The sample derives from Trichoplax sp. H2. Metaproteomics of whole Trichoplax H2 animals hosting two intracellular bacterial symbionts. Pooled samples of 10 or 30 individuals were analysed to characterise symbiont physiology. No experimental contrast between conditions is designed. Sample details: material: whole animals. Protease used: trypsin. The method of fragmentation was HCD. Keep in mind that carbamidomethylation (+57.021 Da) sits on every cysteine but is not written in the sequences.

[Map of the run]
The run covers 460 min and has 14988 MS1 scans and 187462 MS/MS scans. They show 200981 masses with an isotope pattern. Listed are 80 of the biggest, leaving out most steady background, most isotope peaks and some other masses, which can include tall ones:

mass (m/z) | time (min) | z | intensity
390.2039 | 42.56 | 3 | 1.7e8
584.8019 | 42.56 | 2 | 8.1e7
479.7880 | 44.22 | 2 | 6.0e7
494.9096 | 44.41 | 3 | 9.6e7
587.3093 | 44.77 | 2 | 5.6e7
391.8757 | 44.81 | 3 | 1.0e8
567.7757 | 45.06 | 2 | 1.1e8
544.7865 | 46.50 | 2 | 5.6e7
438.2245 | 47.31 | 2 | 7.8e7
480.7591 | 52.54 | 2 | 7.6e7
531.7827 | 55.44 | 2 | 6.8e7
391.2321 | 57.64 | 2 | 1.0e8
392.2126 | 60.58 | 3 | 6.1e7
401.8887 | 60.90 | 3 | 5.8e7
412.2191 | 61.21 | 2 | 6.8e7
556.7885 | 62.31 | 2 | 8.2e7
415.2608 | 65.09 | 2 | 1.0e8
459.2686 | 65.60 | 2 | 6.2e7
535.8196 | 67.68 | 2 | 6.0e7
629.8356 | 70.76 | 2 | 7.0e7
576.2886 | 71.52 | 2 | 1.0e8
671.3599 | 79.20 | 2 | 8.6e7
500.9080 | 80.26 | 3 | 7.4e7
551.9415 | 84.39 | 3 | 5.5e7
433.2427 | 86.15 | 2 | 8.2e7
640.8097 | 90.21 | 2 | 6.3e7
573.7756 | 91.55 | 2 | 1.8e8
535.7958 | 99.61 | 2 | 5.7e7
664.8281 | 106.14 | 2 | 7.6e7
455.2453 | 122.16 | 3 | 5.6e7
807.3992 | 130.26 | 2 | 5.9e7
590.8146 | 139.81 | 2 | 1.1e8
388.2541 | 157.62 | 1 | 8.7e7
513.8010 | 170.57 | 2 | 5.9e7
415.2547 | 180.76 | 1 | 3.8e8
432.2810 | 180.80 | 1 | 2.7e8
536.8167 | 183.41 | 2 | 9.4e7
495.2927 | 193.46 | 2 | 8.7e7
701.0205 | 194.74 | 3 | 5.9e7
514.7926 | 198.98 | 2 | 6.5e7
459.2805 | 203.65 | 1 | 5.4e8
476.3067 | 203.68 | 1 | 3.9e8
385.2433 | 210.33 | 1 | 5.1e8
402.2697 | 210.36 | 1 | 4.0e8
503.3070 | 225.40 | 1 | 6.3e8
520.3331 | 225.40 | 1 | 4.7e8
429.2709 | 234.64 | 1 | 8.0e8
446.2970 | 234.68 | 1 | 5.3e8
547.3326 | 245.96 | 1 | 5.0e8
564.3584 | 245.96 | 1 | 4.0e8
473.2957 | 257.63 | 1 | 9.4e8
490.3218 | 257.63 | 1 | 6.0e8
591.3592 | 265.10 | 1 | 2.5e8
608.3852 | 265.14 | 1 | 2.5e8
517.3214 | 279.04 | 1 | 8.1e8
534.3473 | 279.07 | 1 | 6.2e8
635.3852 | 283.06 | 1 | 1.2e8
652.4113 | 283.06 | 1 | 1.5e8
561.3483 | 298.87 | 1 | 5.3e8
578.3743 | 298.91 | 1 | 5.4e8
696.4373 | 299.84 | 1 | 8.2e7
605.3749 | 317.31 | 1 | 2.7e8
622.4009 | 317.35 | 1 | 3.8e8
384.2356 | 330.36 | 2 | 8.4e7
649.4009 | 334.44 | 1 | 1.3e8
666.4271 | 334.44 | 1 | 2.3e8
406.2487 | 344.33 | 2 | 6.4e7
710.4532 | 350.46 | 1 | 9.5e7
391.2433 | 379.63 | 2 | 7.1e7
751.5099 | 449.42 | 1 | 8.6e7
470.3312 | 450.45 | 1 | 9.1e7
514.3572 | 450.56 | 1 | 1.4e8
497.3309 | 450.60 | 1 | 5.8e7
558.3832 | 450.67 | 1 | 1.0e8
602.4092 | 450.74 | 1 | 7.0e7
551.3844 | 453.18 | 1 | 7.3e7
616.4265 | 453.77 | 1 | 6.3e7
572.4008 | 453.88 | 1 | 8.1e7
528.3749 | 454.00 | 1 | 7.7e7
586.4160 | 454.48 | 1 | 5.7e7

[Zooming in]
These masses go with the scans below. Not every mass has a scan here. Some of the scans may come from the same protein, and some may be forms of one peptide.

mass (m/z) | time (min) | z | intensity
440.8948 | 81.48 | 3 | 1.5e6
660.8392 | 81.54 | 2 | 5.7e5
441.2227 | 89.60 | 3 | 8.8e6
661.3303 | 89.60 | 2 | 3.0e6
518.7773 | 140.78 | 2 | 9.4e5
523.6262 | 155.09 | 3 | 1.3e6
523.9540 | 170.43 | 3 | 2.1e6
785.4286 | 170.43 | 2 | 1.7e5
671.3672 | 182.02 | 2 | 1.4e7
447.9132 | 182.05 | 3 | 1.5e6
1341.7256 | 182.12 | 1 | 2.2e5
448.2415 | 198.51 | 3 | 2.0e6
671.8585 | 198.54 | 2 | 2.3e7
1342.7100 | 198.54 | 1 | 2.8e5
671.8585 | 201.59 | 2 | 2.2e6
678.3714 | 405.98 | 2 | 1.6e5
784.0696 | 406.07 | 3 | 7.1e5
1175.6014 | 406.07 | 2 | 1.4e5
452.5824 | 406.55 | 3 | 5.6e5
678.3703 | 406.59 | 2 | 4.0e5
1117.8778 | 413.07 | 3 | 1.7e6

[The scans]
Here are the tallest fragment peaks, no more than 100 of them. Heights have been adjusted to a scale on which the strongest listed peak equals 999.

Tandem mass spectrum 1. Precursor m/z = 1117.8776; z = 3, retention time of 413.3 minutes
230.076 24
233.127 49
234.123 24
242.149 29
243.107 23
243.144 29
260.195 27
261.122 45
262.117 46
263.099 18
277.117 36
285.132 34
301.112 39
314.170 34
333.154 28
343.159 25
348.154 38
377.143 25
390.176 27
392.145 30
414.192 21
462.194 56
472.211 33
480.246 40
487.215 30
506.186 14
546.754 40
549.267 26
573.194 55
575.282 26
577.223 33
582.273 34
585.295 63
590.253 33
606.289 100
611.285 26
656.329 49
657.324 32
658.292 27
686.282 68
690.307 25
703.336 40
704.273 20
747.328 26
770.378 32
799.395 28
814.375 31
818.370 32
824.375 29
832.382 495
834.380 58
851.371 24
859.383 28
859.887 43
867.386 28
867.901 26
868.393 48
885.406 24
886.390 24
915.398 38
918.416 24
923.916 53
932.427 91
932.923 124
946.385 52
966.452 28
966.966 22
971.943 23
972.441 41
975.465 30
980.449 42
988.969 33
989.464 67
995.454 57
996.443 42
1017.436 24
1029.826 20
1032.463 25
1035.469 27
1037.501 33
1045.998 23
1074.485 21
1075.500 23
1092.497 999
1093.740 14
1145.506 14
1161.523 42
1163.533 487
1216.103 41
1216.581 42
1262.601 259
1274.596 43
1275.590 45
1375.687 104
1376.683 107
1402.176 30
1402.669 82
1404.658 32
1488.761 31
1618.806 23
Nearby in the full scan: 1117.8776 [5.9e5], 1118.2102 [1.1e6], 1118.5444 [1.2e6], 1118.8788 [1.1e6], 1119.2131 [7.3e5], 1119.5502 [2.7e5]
Best hit: NKNDIANDFELQNFAEILVAPYPEGCEIK
P(correct): 0.99
Peak annotations:
mz,ion
260.195,y2
549.267,y4
606.289,y5
832.382,y7
995.454,y8
1092.497,y9
546.754,y9^2
1163.533,y10
582.273,y10^2
1262.601,y11
1375.687,y12
1488.761,y13
243.144,b2
472.211,b4
585.295,b5
656.329,b6
770.378,b7
885.406,b8
1032.463,b9
1161.523,b10
1274.596,b11
1402.669,b12
867.901,b15^2
932.427,b16^2
988.969,b17^2
1402.176,b25^2
814.375,y7-H2O
1074.485,y9-H2O
966.966,y17-NH3^2
867.386,b8-H2O
859.383,b15-NH3^2
923.916,b16-NH3^2
980.449,b17-NH3^2
230.076,int(ND)
233.127,int(PY-CO)
234.123,int(NF-CO)
242.149,int(LQ)
243.107,int(QN)
261.122,int(PY)
262.117,int(NF)
263.099,int(DF)
277.117,int(FE)
301.112,int(AND)
314.170,int(AEI)
333.154,int(NFA)
343.159,int(NDI)
348.154,int(FAE)
377.143,int(NDF)
390.176,int(QNF)
392.145,int(DFE)
462.194,int(NFAE)
487.215,int(PYPE)
506.186,int(NDFE)
573.194,int(PEGCE)
686.282,int(PEGCEI)
859.887,b15-NH3^2 13C
932.923,b16^2 13C
989.464,b17^2 13C
1275.590,b11 13C
1376.683,y12 13C

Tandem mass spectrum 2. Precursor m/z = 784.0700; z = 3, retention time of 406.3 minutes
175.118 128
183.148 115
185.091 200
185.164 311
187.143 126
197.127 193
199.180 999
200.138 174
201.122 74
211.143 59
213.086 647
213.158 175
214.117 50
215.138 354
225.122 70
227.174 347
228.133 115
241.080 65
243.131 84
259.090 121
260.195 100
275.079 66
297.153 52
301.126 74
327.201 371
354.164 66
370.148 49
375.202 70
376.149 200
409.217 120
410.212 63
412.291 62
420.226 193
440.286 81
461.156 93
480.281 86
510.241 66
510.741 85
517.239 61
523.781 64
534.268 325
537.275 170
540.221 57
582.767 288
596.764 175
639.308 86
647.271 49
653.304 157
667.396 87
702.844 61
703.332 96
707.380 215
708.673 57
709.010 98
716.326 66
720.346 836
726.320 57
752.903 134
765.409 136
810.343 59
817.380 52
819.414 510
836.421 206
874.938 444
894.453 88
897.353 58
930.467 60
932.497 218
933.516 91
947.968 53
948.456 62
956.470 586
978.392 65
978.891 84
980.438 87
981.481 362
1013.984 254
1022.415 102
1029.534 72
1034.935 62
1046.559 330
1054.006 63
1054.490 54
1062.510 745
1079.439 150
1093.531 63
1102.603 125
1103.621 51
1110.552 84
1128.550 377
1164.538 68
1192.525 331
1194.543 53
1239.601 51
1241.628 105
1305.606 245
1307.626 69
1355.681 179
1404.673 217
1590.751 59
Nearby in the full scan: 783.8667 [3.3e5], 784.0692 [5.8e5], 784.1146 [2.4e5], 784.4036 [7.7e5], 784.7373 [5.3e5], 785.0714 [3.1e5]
Best hit: ILPDYPYRDDGLLVWNCIK
P(correct): 0.99
Peak annotations:
mz,ion
260.195,y2
420.226,y3
534.268,y4
720.346,y5
819.414,y6
410.212,y6^2
932.497,y7
1102.603,y9
874.938,y14^2
956.470,y15^2
1013.984,y16^2
1062.510,y17^2
708.673,y17^3
227.174,b2
1305.606,b11
653.304,b11^2
517.239,y4-NH3
1054.006,y17-NH3^2
1093.531,b18-H2O^2
199.180,a2
376.149,int(PDY)
461.156,int(WNC)
647.271,int(PYRDD)
709.010,y17^3 13C

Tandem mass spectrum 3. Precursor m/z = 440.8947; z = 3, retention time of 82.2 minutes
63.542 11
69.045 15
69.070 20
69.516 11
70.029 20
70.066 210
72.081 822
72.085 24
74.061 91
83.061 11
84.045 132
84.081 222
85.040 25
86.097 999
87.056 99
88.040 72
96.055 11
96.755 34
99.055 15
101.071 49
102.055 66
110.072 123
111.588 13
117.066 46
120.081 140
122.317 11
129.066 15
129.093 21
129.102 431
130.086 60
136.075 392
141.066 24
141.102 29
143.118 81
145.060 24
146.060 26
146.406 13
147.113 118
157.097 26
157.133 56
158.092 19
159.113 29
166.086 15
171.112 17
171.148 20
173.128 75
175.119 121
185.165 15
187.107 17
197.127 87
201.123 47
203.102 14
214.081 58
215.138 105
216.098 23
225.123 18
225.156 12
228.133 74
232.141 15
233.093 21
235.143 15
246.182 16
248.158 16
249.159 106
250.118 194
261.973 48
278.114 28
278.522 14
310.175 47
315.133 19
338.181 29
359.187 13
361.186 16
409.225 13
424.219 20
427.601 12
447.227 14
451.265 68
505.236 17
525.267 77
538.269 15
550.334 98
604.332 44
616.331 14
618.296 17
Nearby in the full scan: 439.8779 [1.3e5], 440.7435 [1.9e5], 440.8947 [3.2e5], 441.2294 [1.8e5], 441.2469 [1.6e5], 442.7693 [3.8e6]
Best hit: NYVAGVVNGHYK
P(correct): 0.95
Peak annotations:
mz,ion
147.113,y1
74.061,y1^2
310.175,y2
447.227,y3
618.296,y5
359.187,y6^2
278.114,b2
505.236,b5
129.102,y1-H2O
130.086,y1-NH3
87.056,a1
250.118,a2
228.133,int(VAG)
72.081,imm. V
84.081,imm. K-NH3
110.072,imm. H
136.075,imm. Y

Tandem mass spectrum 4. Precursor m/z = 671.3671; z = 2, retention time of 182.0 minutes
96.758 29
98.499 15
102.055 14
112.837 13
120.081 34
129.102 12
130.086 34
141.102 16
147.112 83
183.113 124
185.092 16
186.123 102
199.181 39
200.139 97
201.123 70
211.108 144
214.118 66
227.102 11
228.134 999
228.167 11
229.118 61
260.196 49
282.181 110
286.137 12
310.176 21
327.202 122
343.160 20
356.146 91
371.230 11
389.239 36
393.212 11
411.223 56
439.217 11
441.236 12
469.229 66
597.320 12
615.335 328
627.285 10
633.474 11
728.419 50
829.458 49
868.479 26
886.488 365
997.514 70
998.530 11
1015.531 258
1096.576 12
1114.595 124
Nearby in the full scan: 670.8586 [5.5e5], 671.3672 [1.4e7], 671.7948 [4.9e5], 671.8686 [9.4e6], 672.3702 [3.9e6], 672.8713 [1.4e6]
Best hit: LNVEGTLPEEIK
P(correct): 0.99
Peak annotations:
mz,ion
147.112,y1
260.196,y2
389.239,y3
615.335,y5
728.419,y6
829.458,y7
886.488,y8
1015.531,y9
1114.595,y10
228.134,b2
327.202,b3
129.102,y1-H2O
130.086,y1-NH3
371.230,y3-H2O
597.320,y5-H2O
868.479,y8-H2O
997.514,y9-H2O
211.108,b2-NH3
310.176,b3-NH3
439.217,b4-NH3
200.139,a2
186.123,int(NV-CO)
201.123,int(VE-CO)
214.118,int(NV)
227.102,int(PE)
229.118,int(VE)
286.137,int(VEG)
343.160,int(NVE)
356.146,int(PEE)
441.236,int(TLPE)
469.229,int(LPEE)
102.055,imm. E

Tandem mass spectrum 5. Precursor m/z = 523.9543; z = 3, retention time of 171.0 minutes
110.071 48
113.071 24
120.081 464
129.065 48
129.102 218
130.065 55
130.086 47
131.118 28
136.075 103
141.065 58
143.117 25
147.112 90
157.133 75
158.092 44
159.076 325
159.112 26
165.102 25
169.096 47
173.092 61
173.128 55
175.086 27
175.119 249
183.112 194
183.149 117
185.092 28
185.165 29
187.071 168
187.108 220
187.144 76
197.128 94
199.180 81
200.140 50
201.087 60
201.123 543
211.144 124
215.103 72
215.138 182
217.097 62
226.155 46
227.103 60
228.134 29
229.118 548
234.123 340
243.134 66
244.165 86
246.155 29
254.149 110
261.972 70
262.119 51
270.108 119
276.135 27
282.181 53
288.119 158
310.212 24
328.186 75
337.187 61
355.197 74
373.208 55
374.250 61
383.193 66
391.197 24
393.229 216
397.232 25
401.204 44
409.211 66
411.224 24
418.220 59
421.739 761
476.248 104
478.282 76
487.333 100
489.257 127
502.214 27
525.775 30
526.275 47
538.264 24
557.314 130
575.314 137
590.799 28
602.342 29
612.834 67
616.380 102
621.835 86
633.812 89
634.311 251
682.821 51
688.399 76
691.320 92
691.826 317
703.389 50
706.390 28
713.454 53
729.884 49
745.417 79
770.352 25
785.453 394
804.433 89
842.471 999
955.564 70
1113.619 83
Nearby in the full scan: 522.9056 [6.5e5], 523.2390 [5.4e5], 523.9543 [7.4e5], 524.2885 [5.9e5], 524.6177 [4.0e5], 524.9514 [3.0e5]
Best hit: LN(+0.98)VEGTLPEEIKAR
P(correct): 0.98
Peak annotations:
mz,ion
175.119,y1
246.155,y2
374.250,y3
487.333,y4
616.380,y5
745.417,y6
373.208,y6^2
842.471,y7
421.739,y7^2
955.564,y8
478.282,y8^2
1113.619,y10
557.314,y10^2
621.835,y11^2
229.118,b2
328.186,b3
158.092,y1-NH3
612.834,y11-H2O^2
201.123,a2
270.108,int(EGT-H2O)
288.119,int(EGT)
401.204,int(EGTL)

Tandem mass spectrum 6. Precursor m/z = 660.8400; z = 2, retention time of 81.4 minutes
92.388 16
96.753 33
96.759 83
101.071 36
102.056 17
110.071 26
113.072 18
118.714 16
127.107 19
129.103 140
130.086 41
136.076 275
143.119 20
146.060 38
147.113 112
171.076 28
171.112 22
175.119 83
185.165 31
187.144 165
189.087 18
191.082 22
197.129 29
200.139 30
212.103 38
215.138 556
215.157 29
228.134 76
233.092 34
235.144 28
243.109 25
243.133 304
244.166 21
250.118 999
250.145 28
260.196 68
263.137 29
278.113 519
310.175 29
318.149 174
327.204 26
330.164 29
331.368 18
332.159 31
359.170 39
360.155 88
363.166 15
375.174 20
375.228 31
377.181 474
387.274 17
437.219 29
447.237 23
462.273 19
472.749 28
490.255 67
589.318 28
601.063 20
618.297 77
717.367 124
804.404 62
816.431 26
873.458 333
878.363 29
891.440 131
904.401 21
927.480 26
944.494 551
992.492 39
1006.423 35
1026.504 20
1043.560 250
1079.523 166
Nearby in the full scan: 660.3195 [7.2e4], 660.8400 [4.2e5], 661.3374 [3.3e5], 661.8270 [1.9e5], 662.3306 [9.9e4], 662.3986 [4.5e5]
The same neutral mass as scan 3, at another charge. Recurring here: scan 3's b2, y1, y2, y3 and y5.
Best hit: NYVAGVVNGHYK
P(correct): 0.99
Peak annotations:
mz,ion
147.113,y1
310.175,y2
447.237,y3
618.297,y5
717.367,y6
816.431,y7
873.458,y8
944.494,y9
472.749,y9^2
1043.560,y10
278.113,b2
377.181,b3
129.103,y1-H2O
130.086,y1-NH3
359.170,b3-H2O
360.155,b3-NH3
250.118,a2
143.119,int(VA-CO)
171.112,int(VA)
228.134,int(VAG)
235.144,int(YV-CO)
263.137,int(YV)
327.204,int(VAGV)
110.071,imm. H
136.076,imm. Y
Apparently also in the isolation window: LESTSSQVDDLK (2+, m/z 661.33): b2 243.133, y2 260.196, b3 330.164, y5 589.318, y7 804.404, y8 891.440, y9 992.492, y10 1079.523

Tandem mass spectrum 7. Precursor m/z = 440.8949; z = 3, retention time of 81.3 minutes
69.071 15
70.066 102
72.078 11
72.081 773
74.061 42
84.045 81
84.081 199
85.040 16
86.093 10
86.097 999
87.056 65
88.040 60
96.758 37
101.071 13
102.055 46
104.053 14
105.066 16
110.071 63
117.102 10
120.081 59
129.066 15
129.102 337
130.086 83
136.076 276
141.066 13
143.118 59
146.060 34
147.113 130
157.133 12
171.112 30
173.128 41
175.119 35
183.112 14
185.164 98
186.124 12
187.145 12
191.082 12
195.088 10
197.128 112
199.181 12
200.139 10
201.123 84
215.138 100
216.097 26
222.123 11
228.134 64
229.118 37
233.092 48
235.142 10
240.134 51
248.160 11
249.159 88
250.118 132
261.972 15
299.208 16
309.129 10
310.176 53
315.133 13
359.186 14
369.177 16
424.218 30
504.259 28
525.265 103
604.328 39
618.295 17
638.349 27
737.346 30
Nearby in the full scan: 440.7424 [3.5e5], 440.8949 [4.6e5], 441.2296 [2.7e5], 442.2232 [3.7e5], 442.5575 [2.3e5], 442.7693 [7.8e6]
Same precursor as scan 3. Recurring here: that scan's y1, y1^2, y2, y5 and y6^2.
Best hit: NYVAGVVNGHYK
P(correct): 0.90
Peak annotations:
mz,ion
147.113,y1
74.061,y1^2
310.176,y2
504.259,y4
618.295,y5
359.186,y6^2
129.102,y1-H2O
130.086,y1-NH3
87.056,a1
250.118,a2
228.134,int(VAG)
309.129,int(NGH)
72.081,imm. V
84.081,imm. K-NH3
110.071,imm. H
136.076,imm. Y

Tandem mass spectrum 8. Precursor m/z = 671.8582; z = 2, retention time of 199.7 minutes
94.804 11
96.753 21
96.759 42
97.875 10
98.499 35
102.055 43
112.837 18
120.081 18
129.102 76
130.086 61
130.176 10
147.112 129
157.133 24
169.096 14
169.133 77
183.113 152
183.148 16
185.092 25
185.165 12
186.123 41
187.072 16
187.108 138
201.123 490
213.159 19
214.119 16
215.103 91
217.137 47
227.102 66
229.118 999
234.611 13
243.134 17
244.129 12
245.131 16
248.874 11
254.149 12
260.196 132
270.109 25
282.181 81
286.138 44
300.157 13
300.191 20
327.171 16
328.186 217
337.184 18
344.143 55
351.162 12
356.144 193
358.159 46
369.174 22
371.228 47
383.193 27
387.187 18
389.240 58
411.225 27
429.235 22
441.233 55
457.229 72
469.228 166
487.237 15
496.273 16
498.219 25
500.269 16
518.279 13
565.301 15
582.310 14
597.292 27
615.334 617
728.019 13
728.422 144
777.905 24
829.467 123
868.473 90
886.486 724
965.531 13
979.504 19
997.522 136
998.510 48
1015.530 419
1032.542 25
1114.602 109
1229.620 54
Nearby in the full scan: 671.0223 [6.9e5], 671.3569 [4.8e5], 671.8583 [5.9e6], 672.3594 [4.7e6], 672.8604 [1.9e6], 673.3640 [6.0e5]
Relative to scan 4, the neutral mass is about 0.98 Da heavier. Recurring here: scan 4's y2, y3, y5, y6, y7, y8, y9 and y10. Moved by the same mass: scan 4's b2 to 229.118, b3 to 328.186.
Best hit: LN(+0.98)VEGTLPEEIK
P(correct): 0.99
Peak annotations:
mz,ion
147.112,y1
260.196,y2
389.240,y3
518.279,y4
615.334,y5
728.422,y6
829.467,y7
886.486,y8
1015.530,y9
1114.602,y10
1229.620,y11
229.118,b2
328.186,b3
457.229,b4
129.102,y1-H2O
130.086,y1-NH3
371.228,y3-H2O
500.269,y4-H2O
868.473,y8-H2O
997.522,y9-H2O
998.510,y9-NH3
597.292,b6-H2O
201.123,a2
300.191,a3
429.235,a4
187.072,int(EG)
187.108,int(N(+0.98)V-CO)
215.103,int(N(+0.98)V)
227.102,int(PE)
243.134,int(EI)
286.138,int(VEG)
344.143,int(N(+0.98)VE)
356.144,int(PEE)
387.187,int(VEGT)
441.233,int(TLPE)
469.228,int(LPEE)
102.055,imm. E

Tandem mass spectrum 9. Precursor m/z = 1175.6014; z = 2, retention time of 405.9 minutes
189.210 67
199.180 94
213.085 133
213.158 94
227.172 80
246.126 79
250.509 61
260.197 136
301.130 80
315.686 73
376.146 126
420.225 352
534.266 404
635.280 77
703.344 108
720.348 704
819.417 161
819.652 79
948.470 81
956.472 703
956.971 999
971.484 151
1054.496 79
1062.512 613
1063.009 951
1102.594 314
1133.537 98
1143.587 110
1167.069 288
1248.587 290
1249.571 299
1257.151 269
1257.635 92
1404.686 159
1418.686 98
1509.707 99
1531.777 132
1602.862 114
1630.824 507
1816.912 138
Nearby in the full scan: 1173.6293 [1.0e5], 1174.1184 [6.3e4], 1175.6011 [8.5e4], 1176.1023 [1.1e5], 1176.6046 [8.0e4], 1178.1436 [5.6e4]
Same neutral mass as scan 2, at another charge and at about the same time. The peaks in common include that scan's y2, y3, y4, y5, y6, y9, y15^2 and y17^2.
Best hit: ILPDYPYRDDGLLVWNCIK
P(correct): 0.99
Peak annotations:
mz,ion
260.197,y2
420.225,y3
534.266,y4
720.348,y5
819.417,y6
1102.594,y9
956.472,y15^2
1062.512,y17^2
227.172,b2
1248.587,b10
1418.686,b12
1531.777,b13
1630.824,b14
1816.912,b15
956.971,b16-H2O^2
199.180,a2
1167.069,parent-NH3^2
213.085,int(PD)
213.158,int(LV)
301.130,int(WN)
376.146,int(PDY)
1063.009,y17^2 13C

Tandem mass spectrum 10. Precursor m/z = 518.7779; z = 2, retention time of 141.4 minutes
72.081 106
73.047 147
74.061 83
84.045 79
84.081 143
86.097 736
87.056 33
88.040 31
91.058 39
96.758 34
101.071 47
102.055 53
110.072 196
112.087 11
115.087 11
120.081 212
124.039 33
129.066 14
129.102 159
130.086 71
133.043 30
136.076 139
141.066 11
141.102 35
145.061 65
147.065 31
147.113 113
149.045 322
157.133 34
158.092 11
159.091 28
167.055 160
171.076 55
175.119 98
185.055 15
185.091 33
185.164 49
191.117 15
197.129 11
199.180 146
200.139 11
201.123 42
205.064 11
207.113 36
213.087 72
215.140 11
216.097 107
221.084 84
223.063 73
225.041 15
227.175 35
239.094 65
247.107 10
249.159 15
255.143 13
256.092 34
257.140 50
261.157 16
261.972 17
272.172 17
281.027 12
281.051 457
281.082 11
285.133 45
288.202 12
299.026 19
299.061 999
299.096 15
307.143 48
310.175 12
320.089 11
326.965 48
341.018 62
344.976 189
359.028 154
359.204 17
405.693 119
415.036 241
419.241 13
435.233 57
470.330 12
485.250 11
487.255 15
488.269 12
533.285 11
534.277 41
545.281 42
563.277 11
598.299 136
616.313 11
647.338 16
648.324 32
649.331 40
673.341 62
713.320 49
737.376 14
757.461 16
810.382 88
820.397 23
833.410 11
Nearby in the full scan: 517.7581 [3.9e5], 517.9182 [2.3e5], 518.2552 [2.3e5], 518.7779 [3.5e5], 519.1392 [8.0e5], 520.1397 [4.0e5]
Best hit: ILPDYPYR
P(correct): 0.98
Peak annotations:
mz,ion
175.119,y1
435.233,y3
598.299,y4
713.320,y5
810.382,y6
405.693,y6^2
227.175,b2
158.092,y1-NH3
199.180,a2
86.097,imm. L/I
88.040,imm. D
112.087,imm. R-NH3
136.076,imm. Y

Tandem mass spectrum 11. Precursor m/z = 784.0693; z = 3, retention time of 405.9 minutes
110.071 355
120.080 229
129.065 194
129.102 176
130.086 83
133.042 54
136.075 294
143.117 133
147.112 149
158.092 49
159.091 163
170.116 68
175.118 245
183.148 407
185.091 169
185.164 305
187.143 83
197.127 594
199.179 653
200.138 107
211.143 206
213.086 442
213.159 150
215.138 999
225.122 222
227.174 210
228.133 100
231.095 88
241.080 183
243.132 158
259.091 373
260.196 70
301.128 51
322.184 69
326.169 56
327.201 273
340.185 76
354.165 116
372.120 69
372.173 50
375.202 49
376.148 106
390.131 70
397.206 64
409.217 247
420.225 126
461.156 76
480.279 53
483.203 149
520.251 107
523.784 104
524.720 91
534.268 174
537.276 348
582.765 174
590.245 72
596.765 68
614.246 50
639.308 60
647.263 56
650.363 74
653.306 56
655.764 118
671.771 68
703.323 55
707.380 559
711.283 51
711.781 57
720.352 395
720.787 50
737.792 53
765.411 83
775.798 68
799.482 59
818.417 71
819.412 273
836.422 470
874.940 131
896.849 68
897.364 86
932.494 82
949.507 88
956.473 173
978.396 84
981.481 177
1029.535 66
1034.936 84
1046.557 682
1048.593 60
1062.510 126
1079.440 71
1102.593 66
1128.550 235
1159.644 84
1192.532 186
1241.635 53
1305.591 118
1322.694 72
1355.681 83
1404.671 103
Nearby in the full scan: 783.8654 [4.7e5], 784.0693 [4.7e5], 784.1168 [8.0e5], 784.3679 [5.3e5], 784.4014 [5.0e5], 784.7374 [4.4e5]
The same precursor as scan 2 and at about the same time. The peaks in common include that scan's y4, y5, y6, y7, y9, y14^2, y15^2 and y17^2.
Best hit: ILPDYPYRDDGLLVWNCIK
P(correct): 0.99
Peak annotations:
mz,ion
147.112,y1
260.196,y2
420.225,y3
534.268,y4
720.352,y5
819.412,y6
932.494,y7
1102.593,y9
874.940,y14^2
956.473,y15^2
1062.510,y17^2
227.174,b2
1305.591,b11
653.306,b11^2
129.102,y1-H2O
130.086,y1-NH3
703.323,y5-NH3
199.179,a2
326.169,int(LPD)
376.148,int(PDY)
461.156,int(WNC)
133.042,imm. C(cam)
136.075,imm. Y
159.091,imm. W

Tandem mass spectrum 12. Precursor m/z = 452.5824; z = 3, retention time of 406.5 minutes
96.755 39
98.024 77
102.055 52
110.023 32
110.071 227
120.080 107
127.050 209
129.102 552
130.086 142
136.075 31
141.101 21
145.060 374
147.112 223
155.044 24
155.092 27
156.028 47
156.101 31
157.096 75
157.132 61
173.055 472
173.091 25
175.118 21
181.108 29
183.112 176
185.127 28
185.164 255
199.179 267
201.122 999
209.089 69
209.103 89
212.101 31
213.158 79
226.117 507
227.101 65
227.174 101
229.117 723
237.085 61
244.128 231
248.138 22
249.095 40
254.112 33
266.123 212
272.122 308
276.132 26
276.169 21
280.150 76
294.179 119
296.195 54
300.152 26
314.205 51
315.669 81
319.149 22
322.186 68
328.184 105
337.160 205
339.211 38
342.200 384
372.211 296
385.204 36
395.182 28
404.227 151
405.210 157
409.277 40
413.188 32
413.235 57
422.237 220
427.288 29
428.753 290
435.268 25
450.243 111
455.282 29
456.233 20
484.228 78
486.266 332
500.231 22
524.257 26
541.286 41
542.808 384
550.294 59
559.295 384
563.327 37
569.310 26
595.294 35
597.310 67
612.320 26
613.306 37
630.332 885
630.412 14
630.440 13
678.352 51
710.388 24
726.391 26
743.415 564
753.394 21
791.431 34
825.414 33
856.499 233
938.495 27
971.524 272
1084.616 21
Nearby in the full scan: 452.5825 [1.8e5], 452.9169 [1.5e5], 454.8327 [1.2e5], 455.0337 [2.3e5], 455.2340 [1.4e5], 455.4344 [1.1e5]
Best hit: DGVLDIIAHQFK
P(correct): 0.99
Peak annotations:
mz,ion
147.112,y1
294.179,y2
422.237,y3
559.295,y4
280.150,y4^2
630.332,y5
315.669,y5^2
743.415,y6
372.211,y6^2
856.499,y7
428.753,y7^2
971.524,y8
486.266,y8^2
1084.616,y9
542.808,y9^2
173.055,b2
272.122,b3
385.204,b4
500.231,b5
129.102,y1-H2O
130.086,y1-NH3
276.169,y2-H2O
404.227,y3-H2O
405.210,y3-NH3
541.286,y4-H2O
613.306,y5-NH3
155.044,b2-H2O
254.112,b3-H2O
145.060,a2
244.128,a3
157.096,int(GV)
157.132,int(IA-CO)
181.108,int(AH-CO)
185.127,int(IA)
185.164,int(VL-CO)
199.179,int(II-CO)
201.122,int(LD-CO)
209.103,int(AH)
213.158,int(VL)
227.174,int(II)
229.117,int(LD)
248.138,int(QF-CO)
266.123,int(HQ)
276.132,int(QF)
322.186,int(IAH)
328.184,int(VLD)
337.160,int(AHQ)
342.200,int(LDI)
413.188,int(HQF)
413.235,int(DIIA)
435.268,int(IIAH)
450.243,int(IAHQ)
455.282,int(LDII)
484.228,int(AHQF)
110.071,imm. H
120.080,imm. F

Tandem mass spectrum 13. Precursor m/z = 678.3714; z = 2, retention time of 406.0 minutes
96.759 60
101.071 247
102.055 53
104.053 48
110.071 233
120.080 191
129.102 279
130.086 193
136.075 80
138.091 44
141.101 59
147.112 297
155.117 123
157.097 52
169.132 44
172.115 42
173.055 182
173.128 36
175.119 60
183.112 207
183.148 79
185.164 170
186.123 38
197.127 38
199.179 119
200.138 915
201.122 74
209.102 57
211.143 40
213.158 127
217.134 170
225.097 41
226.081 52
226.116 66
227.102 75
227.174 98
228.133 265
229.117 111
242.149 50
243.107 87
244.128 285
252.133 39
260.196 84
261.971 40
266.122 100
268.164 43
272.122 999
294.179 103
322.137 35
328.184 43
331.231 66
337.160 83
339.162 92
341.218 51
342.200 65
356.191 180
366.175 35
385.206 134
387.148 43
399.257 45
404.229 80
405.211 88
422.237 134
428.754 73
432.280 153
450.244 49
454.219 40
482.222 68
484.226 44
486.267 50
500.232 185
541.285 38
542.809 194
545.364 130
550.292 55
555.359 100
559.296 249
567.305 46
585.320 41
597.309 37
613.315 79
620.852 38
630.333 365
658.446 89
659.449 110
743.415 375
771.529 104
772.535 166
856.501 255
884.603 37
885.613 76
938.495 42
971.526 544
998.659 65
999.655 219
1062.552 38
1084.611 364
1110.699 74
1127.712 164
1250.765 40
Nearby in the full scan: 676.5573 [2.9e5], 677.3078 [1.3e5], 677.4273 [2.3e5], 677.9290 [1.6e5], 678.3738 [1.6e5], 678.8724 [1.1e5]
The same neutral mass as scan 12, in a different charge state. Recurring here: that scan's y5, y6, y7, y7^2, y8, y8^2, y9 and y9^2.
Best hit: DGVLDIIAHQFK
P(correct): 0.99
Peak annotations:
mz,ion
147.112,y1
294.179,y2
422.237,y3
559.296,y4
630.333,y5
743.415,y6
856.501,y7
428.754,y7^2
971.526,y8
486.267,y8^2
1084.611,y9
542.809,y9^2
620.852,y11^2
173.055,b2
272.122,b3
385.206,b4
500.232,b5
613.315,b6
1062.552,b10
129.102,y1-H2O
130.086,y1-NH3
404.229,y3-H2O
405.211,y3-NH3
541.285,y4-H2O
482.222,b5-H2O
244.128,a3
585.320,a6
157.097,int(GV)
185.164,int(VL-CO)
199.179,int(II-CO)
201.122,int(LD-CO)
209.102,int(AH)
213.158,int(VL)
227.174,int(II)
229.117,int(LD)
266.122,int(HQ)
328.184,int(VLD)
337.160,int(AHQ)
342.200,int(LDI)
450.244,int(IAHQ)
484.226,int(AHQF)
101.071,imm. Q
110.071,imm. H
120.080,imm. F
Apparently also in the isolation window: NLQNLLILTAIK (2+, m/z 677.43): b2 228.133, y2 260.196, y3 331.231, b3 356.191, y4 432.280, y5 545.364, y6 658.446, y7 771.529, y9 998.659

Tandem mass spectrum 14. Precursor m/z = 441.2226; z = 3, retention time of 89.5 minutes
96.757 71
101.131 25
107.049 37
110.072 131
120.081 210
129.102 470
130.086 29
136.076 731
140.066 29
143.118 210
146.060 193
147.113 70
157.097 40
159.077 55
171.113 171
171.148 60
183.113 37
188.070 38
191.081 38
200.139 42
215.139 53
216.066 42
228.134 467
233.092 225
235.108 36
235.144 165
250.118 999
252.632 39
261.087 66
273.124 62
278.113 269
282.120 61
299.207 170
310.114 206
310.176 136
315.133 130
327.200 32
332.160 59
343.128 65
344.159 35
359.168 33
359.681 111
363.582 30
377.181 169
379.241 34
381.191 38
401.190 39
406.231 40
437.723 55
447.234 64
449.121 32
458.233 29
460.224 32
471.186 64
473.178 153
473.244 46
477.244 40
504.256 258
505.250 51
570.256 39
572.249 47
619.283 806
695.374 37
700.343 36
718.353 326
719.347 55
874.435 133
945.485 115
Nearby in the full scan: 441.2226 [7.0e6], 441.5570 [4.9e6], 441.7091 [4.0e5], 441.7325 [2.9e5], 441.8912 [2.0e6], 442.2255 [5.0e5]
Compared with scan 6, the neutral mass is about 0.98 Da heavier. The peaks in common include that scan's b2, b3, y1, y2 and y3. Moved by the same mass, divided by the ion's charge: that scan's y5 to 619.283, y6 to 718.353, y8 to 874.435, y9 to 945.485, y9^2 to 473.244.
Best hit: NYVAGVVN(+0.98)GHYK
P(correct): 0.99
Peak annotations:
mz,ion
147.113,y1
310.176,y2
447.234,y3
504.256,y4
252.632,y4^2
619.283,y5
718.353,y6
359.681,y6^2
874.435,y8
437.723,y8^2
945.485,y9
473.244,y9^2
278.113,b2
377.181,b3
505.250,b5
129.102,y1-H2O
130.086,y1-NH3
261.087,b2-NH3
359.168,b3-H2O
250.118,a2
477.244,a5
143.118,int(VA-CO)
157.097,int(GV)
171.113,int(VA)
228.134,int(VAG)
310.114,int(N(+0.98)GH)
327.200,int(VAGV)
473.178,int(N(+0.98)GHY)
110.072,imm. H
136.076,imm. Y

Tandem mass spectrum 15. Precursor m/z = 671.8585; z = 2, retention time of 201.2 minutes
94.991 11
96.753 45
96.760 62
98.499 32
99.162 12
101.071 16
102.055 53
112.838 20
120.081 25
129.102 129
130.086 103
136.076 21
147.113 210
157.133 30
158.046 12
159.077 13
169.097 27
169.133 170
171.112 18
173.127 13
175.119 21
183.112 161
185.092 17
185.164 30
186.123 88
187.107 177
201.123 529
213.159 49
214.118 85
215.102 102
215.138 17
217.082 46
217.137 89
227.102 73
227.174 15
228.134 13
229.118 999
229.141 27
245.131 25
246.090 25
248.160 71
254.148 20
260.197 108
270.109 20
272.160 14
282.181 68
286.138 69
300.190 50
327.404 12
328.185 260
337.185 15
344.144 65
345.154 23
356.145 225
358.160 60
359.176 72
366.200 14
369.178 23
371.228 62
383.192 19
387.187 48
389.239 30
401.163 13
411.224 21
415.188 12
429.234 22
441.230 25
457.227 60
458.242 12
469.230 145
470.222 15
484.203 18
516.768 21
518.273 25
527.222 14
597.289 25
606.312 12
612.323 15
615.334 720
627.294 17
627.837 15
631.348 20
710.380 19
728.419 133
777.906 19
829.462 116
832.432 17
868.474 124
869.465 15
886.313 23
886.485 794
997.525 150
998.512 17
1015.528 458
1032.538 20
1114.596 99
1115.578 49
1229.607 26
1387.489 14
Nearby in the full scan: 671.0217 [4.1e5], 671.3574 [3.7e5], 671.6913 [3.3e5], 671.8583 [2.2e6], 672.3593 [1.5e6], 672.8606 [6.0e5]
The same precursor as scan 8, but 2 min later. The peaks in common include that scan's y2, y3, y5, y6, y7, y8, y9 and y10.
Best hit: LN(+0.98)VEGTLPEEIK
P(correct): 0.99
Peak annotations:
mz,ion
147.113,y1
260.197,y2
389.239,y3
615.334,y5
728.419,y6
829.462,y7
886.485,y8
1015.528,y9
1114.596,y10
229.118,b2
328.185,b3
457.227,b4
129.102,y1-H2O
130.086,y1-NH3
371.228,y3-H2O
868.474,y8-H2O
869.465,y8-NH3
997.525,y9-H2O
998.512,y9-NH3
606.312,y11-H2O^2
597.289,b6-H2O
201.123,a2
300.190,a3
429.234,a4
159.077,int(GT)
187.107,int(N(+0.98)V-CO)
215.102,int(N(+0.98)V)
215.138,int(TL)
227.102,int(PE)
254.148,int(GTL-H2O)
272.160,int(GTL)
286.138,int(VEG)
344.144,int(N(+0.98)VE)
356.145,int(PEE)
387.187,int(VEGT)
401.163,int(N(+0.98)VEG)
441.230,int(TLPE)
469.230,int(LPEE)
102.055,imm. E

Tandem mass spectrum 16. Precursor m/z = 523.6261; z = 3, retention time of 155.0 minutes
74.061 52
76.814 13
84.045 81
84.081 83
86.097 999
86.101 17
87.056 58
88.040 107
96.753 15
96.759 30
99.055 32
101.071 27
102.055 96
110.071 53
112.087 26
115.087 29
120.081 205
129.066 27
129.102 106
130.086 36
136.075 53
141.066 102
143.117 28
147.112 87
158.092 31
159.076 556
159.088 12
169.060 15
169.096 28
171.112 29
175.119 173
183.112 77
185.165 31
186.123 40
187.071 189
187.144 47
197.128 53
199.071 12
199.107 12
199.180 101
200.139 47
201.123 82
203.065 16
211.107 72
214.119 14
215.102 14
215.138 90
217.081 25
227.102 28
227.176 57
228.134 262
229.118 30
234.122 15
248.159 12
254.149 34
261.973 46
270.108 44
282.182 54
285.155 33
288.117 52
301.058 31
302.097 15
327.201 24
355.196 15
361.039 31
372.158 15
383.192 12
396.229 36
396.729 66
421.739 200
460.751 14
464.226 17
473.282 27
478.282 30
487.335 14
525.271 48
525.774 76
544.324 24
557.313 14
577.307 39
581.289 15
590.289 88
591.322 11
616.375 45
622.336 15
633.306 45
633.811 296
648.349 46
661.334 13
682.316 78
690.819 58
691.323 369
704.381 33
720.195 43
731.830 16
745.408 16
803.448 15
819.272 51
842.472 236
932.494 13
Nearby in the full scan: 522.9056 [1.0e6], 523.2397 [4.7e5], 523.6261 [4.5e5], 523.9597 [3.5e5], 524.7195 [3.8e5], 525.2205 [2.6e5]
Against scan 5, this peptide measures about 0.98 Da lighter. The peaks in common include that scan's y1, y4, y5, y7, y7^2, y8^2 and y10^2. Shifted by that mass: that scan's b2 to 228.134, b3 to 327.201.
Best hit: LNVEGTLPEEIKAR
P(correct): 0.99
Peak annotations:
mz,ion
175.119,y1
487.335,y4
616.375,y5
842.472,y7
421.739,y7^2
478.282,y8^2
557.313,y10^2
228.134,b2
327.201,b3
158.092,y1-NH3
211.107,b2-NH3
200.139,a2
270.108,int(EGT-H2O)
288.117,int(EGT)
74.061,imm. T
84.045,imm. E-H2O
84.081,imm. K-NH3
86.097,imm. L/I
87.056,imm. N
102.055,imm. E
112.087,imm. R-NH3

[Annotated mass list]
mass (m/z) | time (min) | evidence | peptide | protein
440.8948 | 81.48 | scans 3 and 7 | NYVAGVVNGHYK | Lipoxygenase domain-containing protein (B3RR87)
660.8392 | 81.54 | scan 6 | NYVAGVVNGHYK | Lipoxygenase domain-containing protein (B3RR87)
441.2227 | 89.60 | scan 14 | NYVAGVVN(+0.98)GHYK | Lipoxygenase domain-containing protein (B3RR87)
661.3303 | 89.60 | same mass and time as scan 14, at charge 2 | NYVAGVVN(+0.98)GHYK | Lipoxygenase domain-containing protein (B3RR87)
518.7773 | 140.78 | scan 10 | ILPDYPYR | Lipoxygenase domain-containing protein (B3RR87)
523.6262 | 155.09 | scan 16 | LNVEGTLPEEIKAR | Lipoxygenase domain-containing protein (B3RR87)
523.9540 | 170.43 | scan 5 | LN(+0.98)VEGTLPEEIKAR | Lipoxygenase domain-containing protein (B3RR87)
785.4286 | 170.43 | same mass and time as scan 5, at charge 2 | LN(+0.98)VEGTLPEEIKAR | Lipoxygenase domain-containing protein (B3RR87)
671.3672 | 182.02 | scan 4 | LNVEGTLPEEIK | Lipoxygenase domain-containing protein (B3RR87)
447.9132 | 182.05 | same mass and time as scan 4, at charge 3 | LNVEGTLPEEIK | Lipoxygenase domain-containing protein (B3RR87)
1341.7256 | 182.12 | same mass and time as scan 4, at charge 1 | LNVEGTLPEEIK | Lipoxygenase domain-containing protein (B3RR87)
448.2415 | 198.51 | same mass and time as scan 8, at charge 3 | LN(+0.98)VEGTLPEEIK | Lipoxygenase domain-containing protein (B3RR87)
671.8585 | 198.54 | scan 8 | LN(+0.98)VEGTLPEEIK | Lipoxygenase domain-containing protein (B3RR87)
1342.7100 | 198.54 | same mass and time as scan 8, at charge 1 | LN(+0.98)VEGTLPEEIK | Lipoxygenase domain-containing protein (B3RR87)
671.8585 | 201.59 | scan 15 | LN(+0.98)VEGTLPEEIK | Lipoxygenase domain-containing protein (B3RR87)
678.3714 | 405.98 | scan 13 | DGVLDIIAHQFK | Lipoxygenase domain-containing protein (B3RR87)
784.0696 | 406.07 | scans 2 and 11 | ILPDYPYRDDGLLVWNCIK | Lipoxygenase domain-containing protein (B3RR87)
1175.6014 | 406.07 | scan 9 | ILPDYPYRDDGLLVWNCIK | Lipoxygenase domain-containing protein (B3RR87)
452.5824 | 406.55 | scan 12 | DGVLDIIAHQFK | Lipoxygenase domain-containing protein (B3RR87)
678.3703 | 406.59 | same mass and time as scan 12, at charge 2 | DGVLDIIAHQFK | Lipoxygenase domain-containing protein (B3RR87)
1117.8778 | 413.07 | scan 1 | NKNDIANDFELQNFAEILVAPYPEGCEIK | Lipoxygenase domain-containing protein (B3RR87)

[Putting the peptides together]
- Scans 1, 2, 3, 4, 5, 6, 7, 8, 9, 10, 11, 12, 13, 14, 15 and 16: 7 peptides of Lipoxygenase domain-containing protein (TRIADDRAFT_63720, B3RR87, Trichoplax adhaerens). These scans cover residues 427-438, 442-455 and 462-521 of its 660 residues.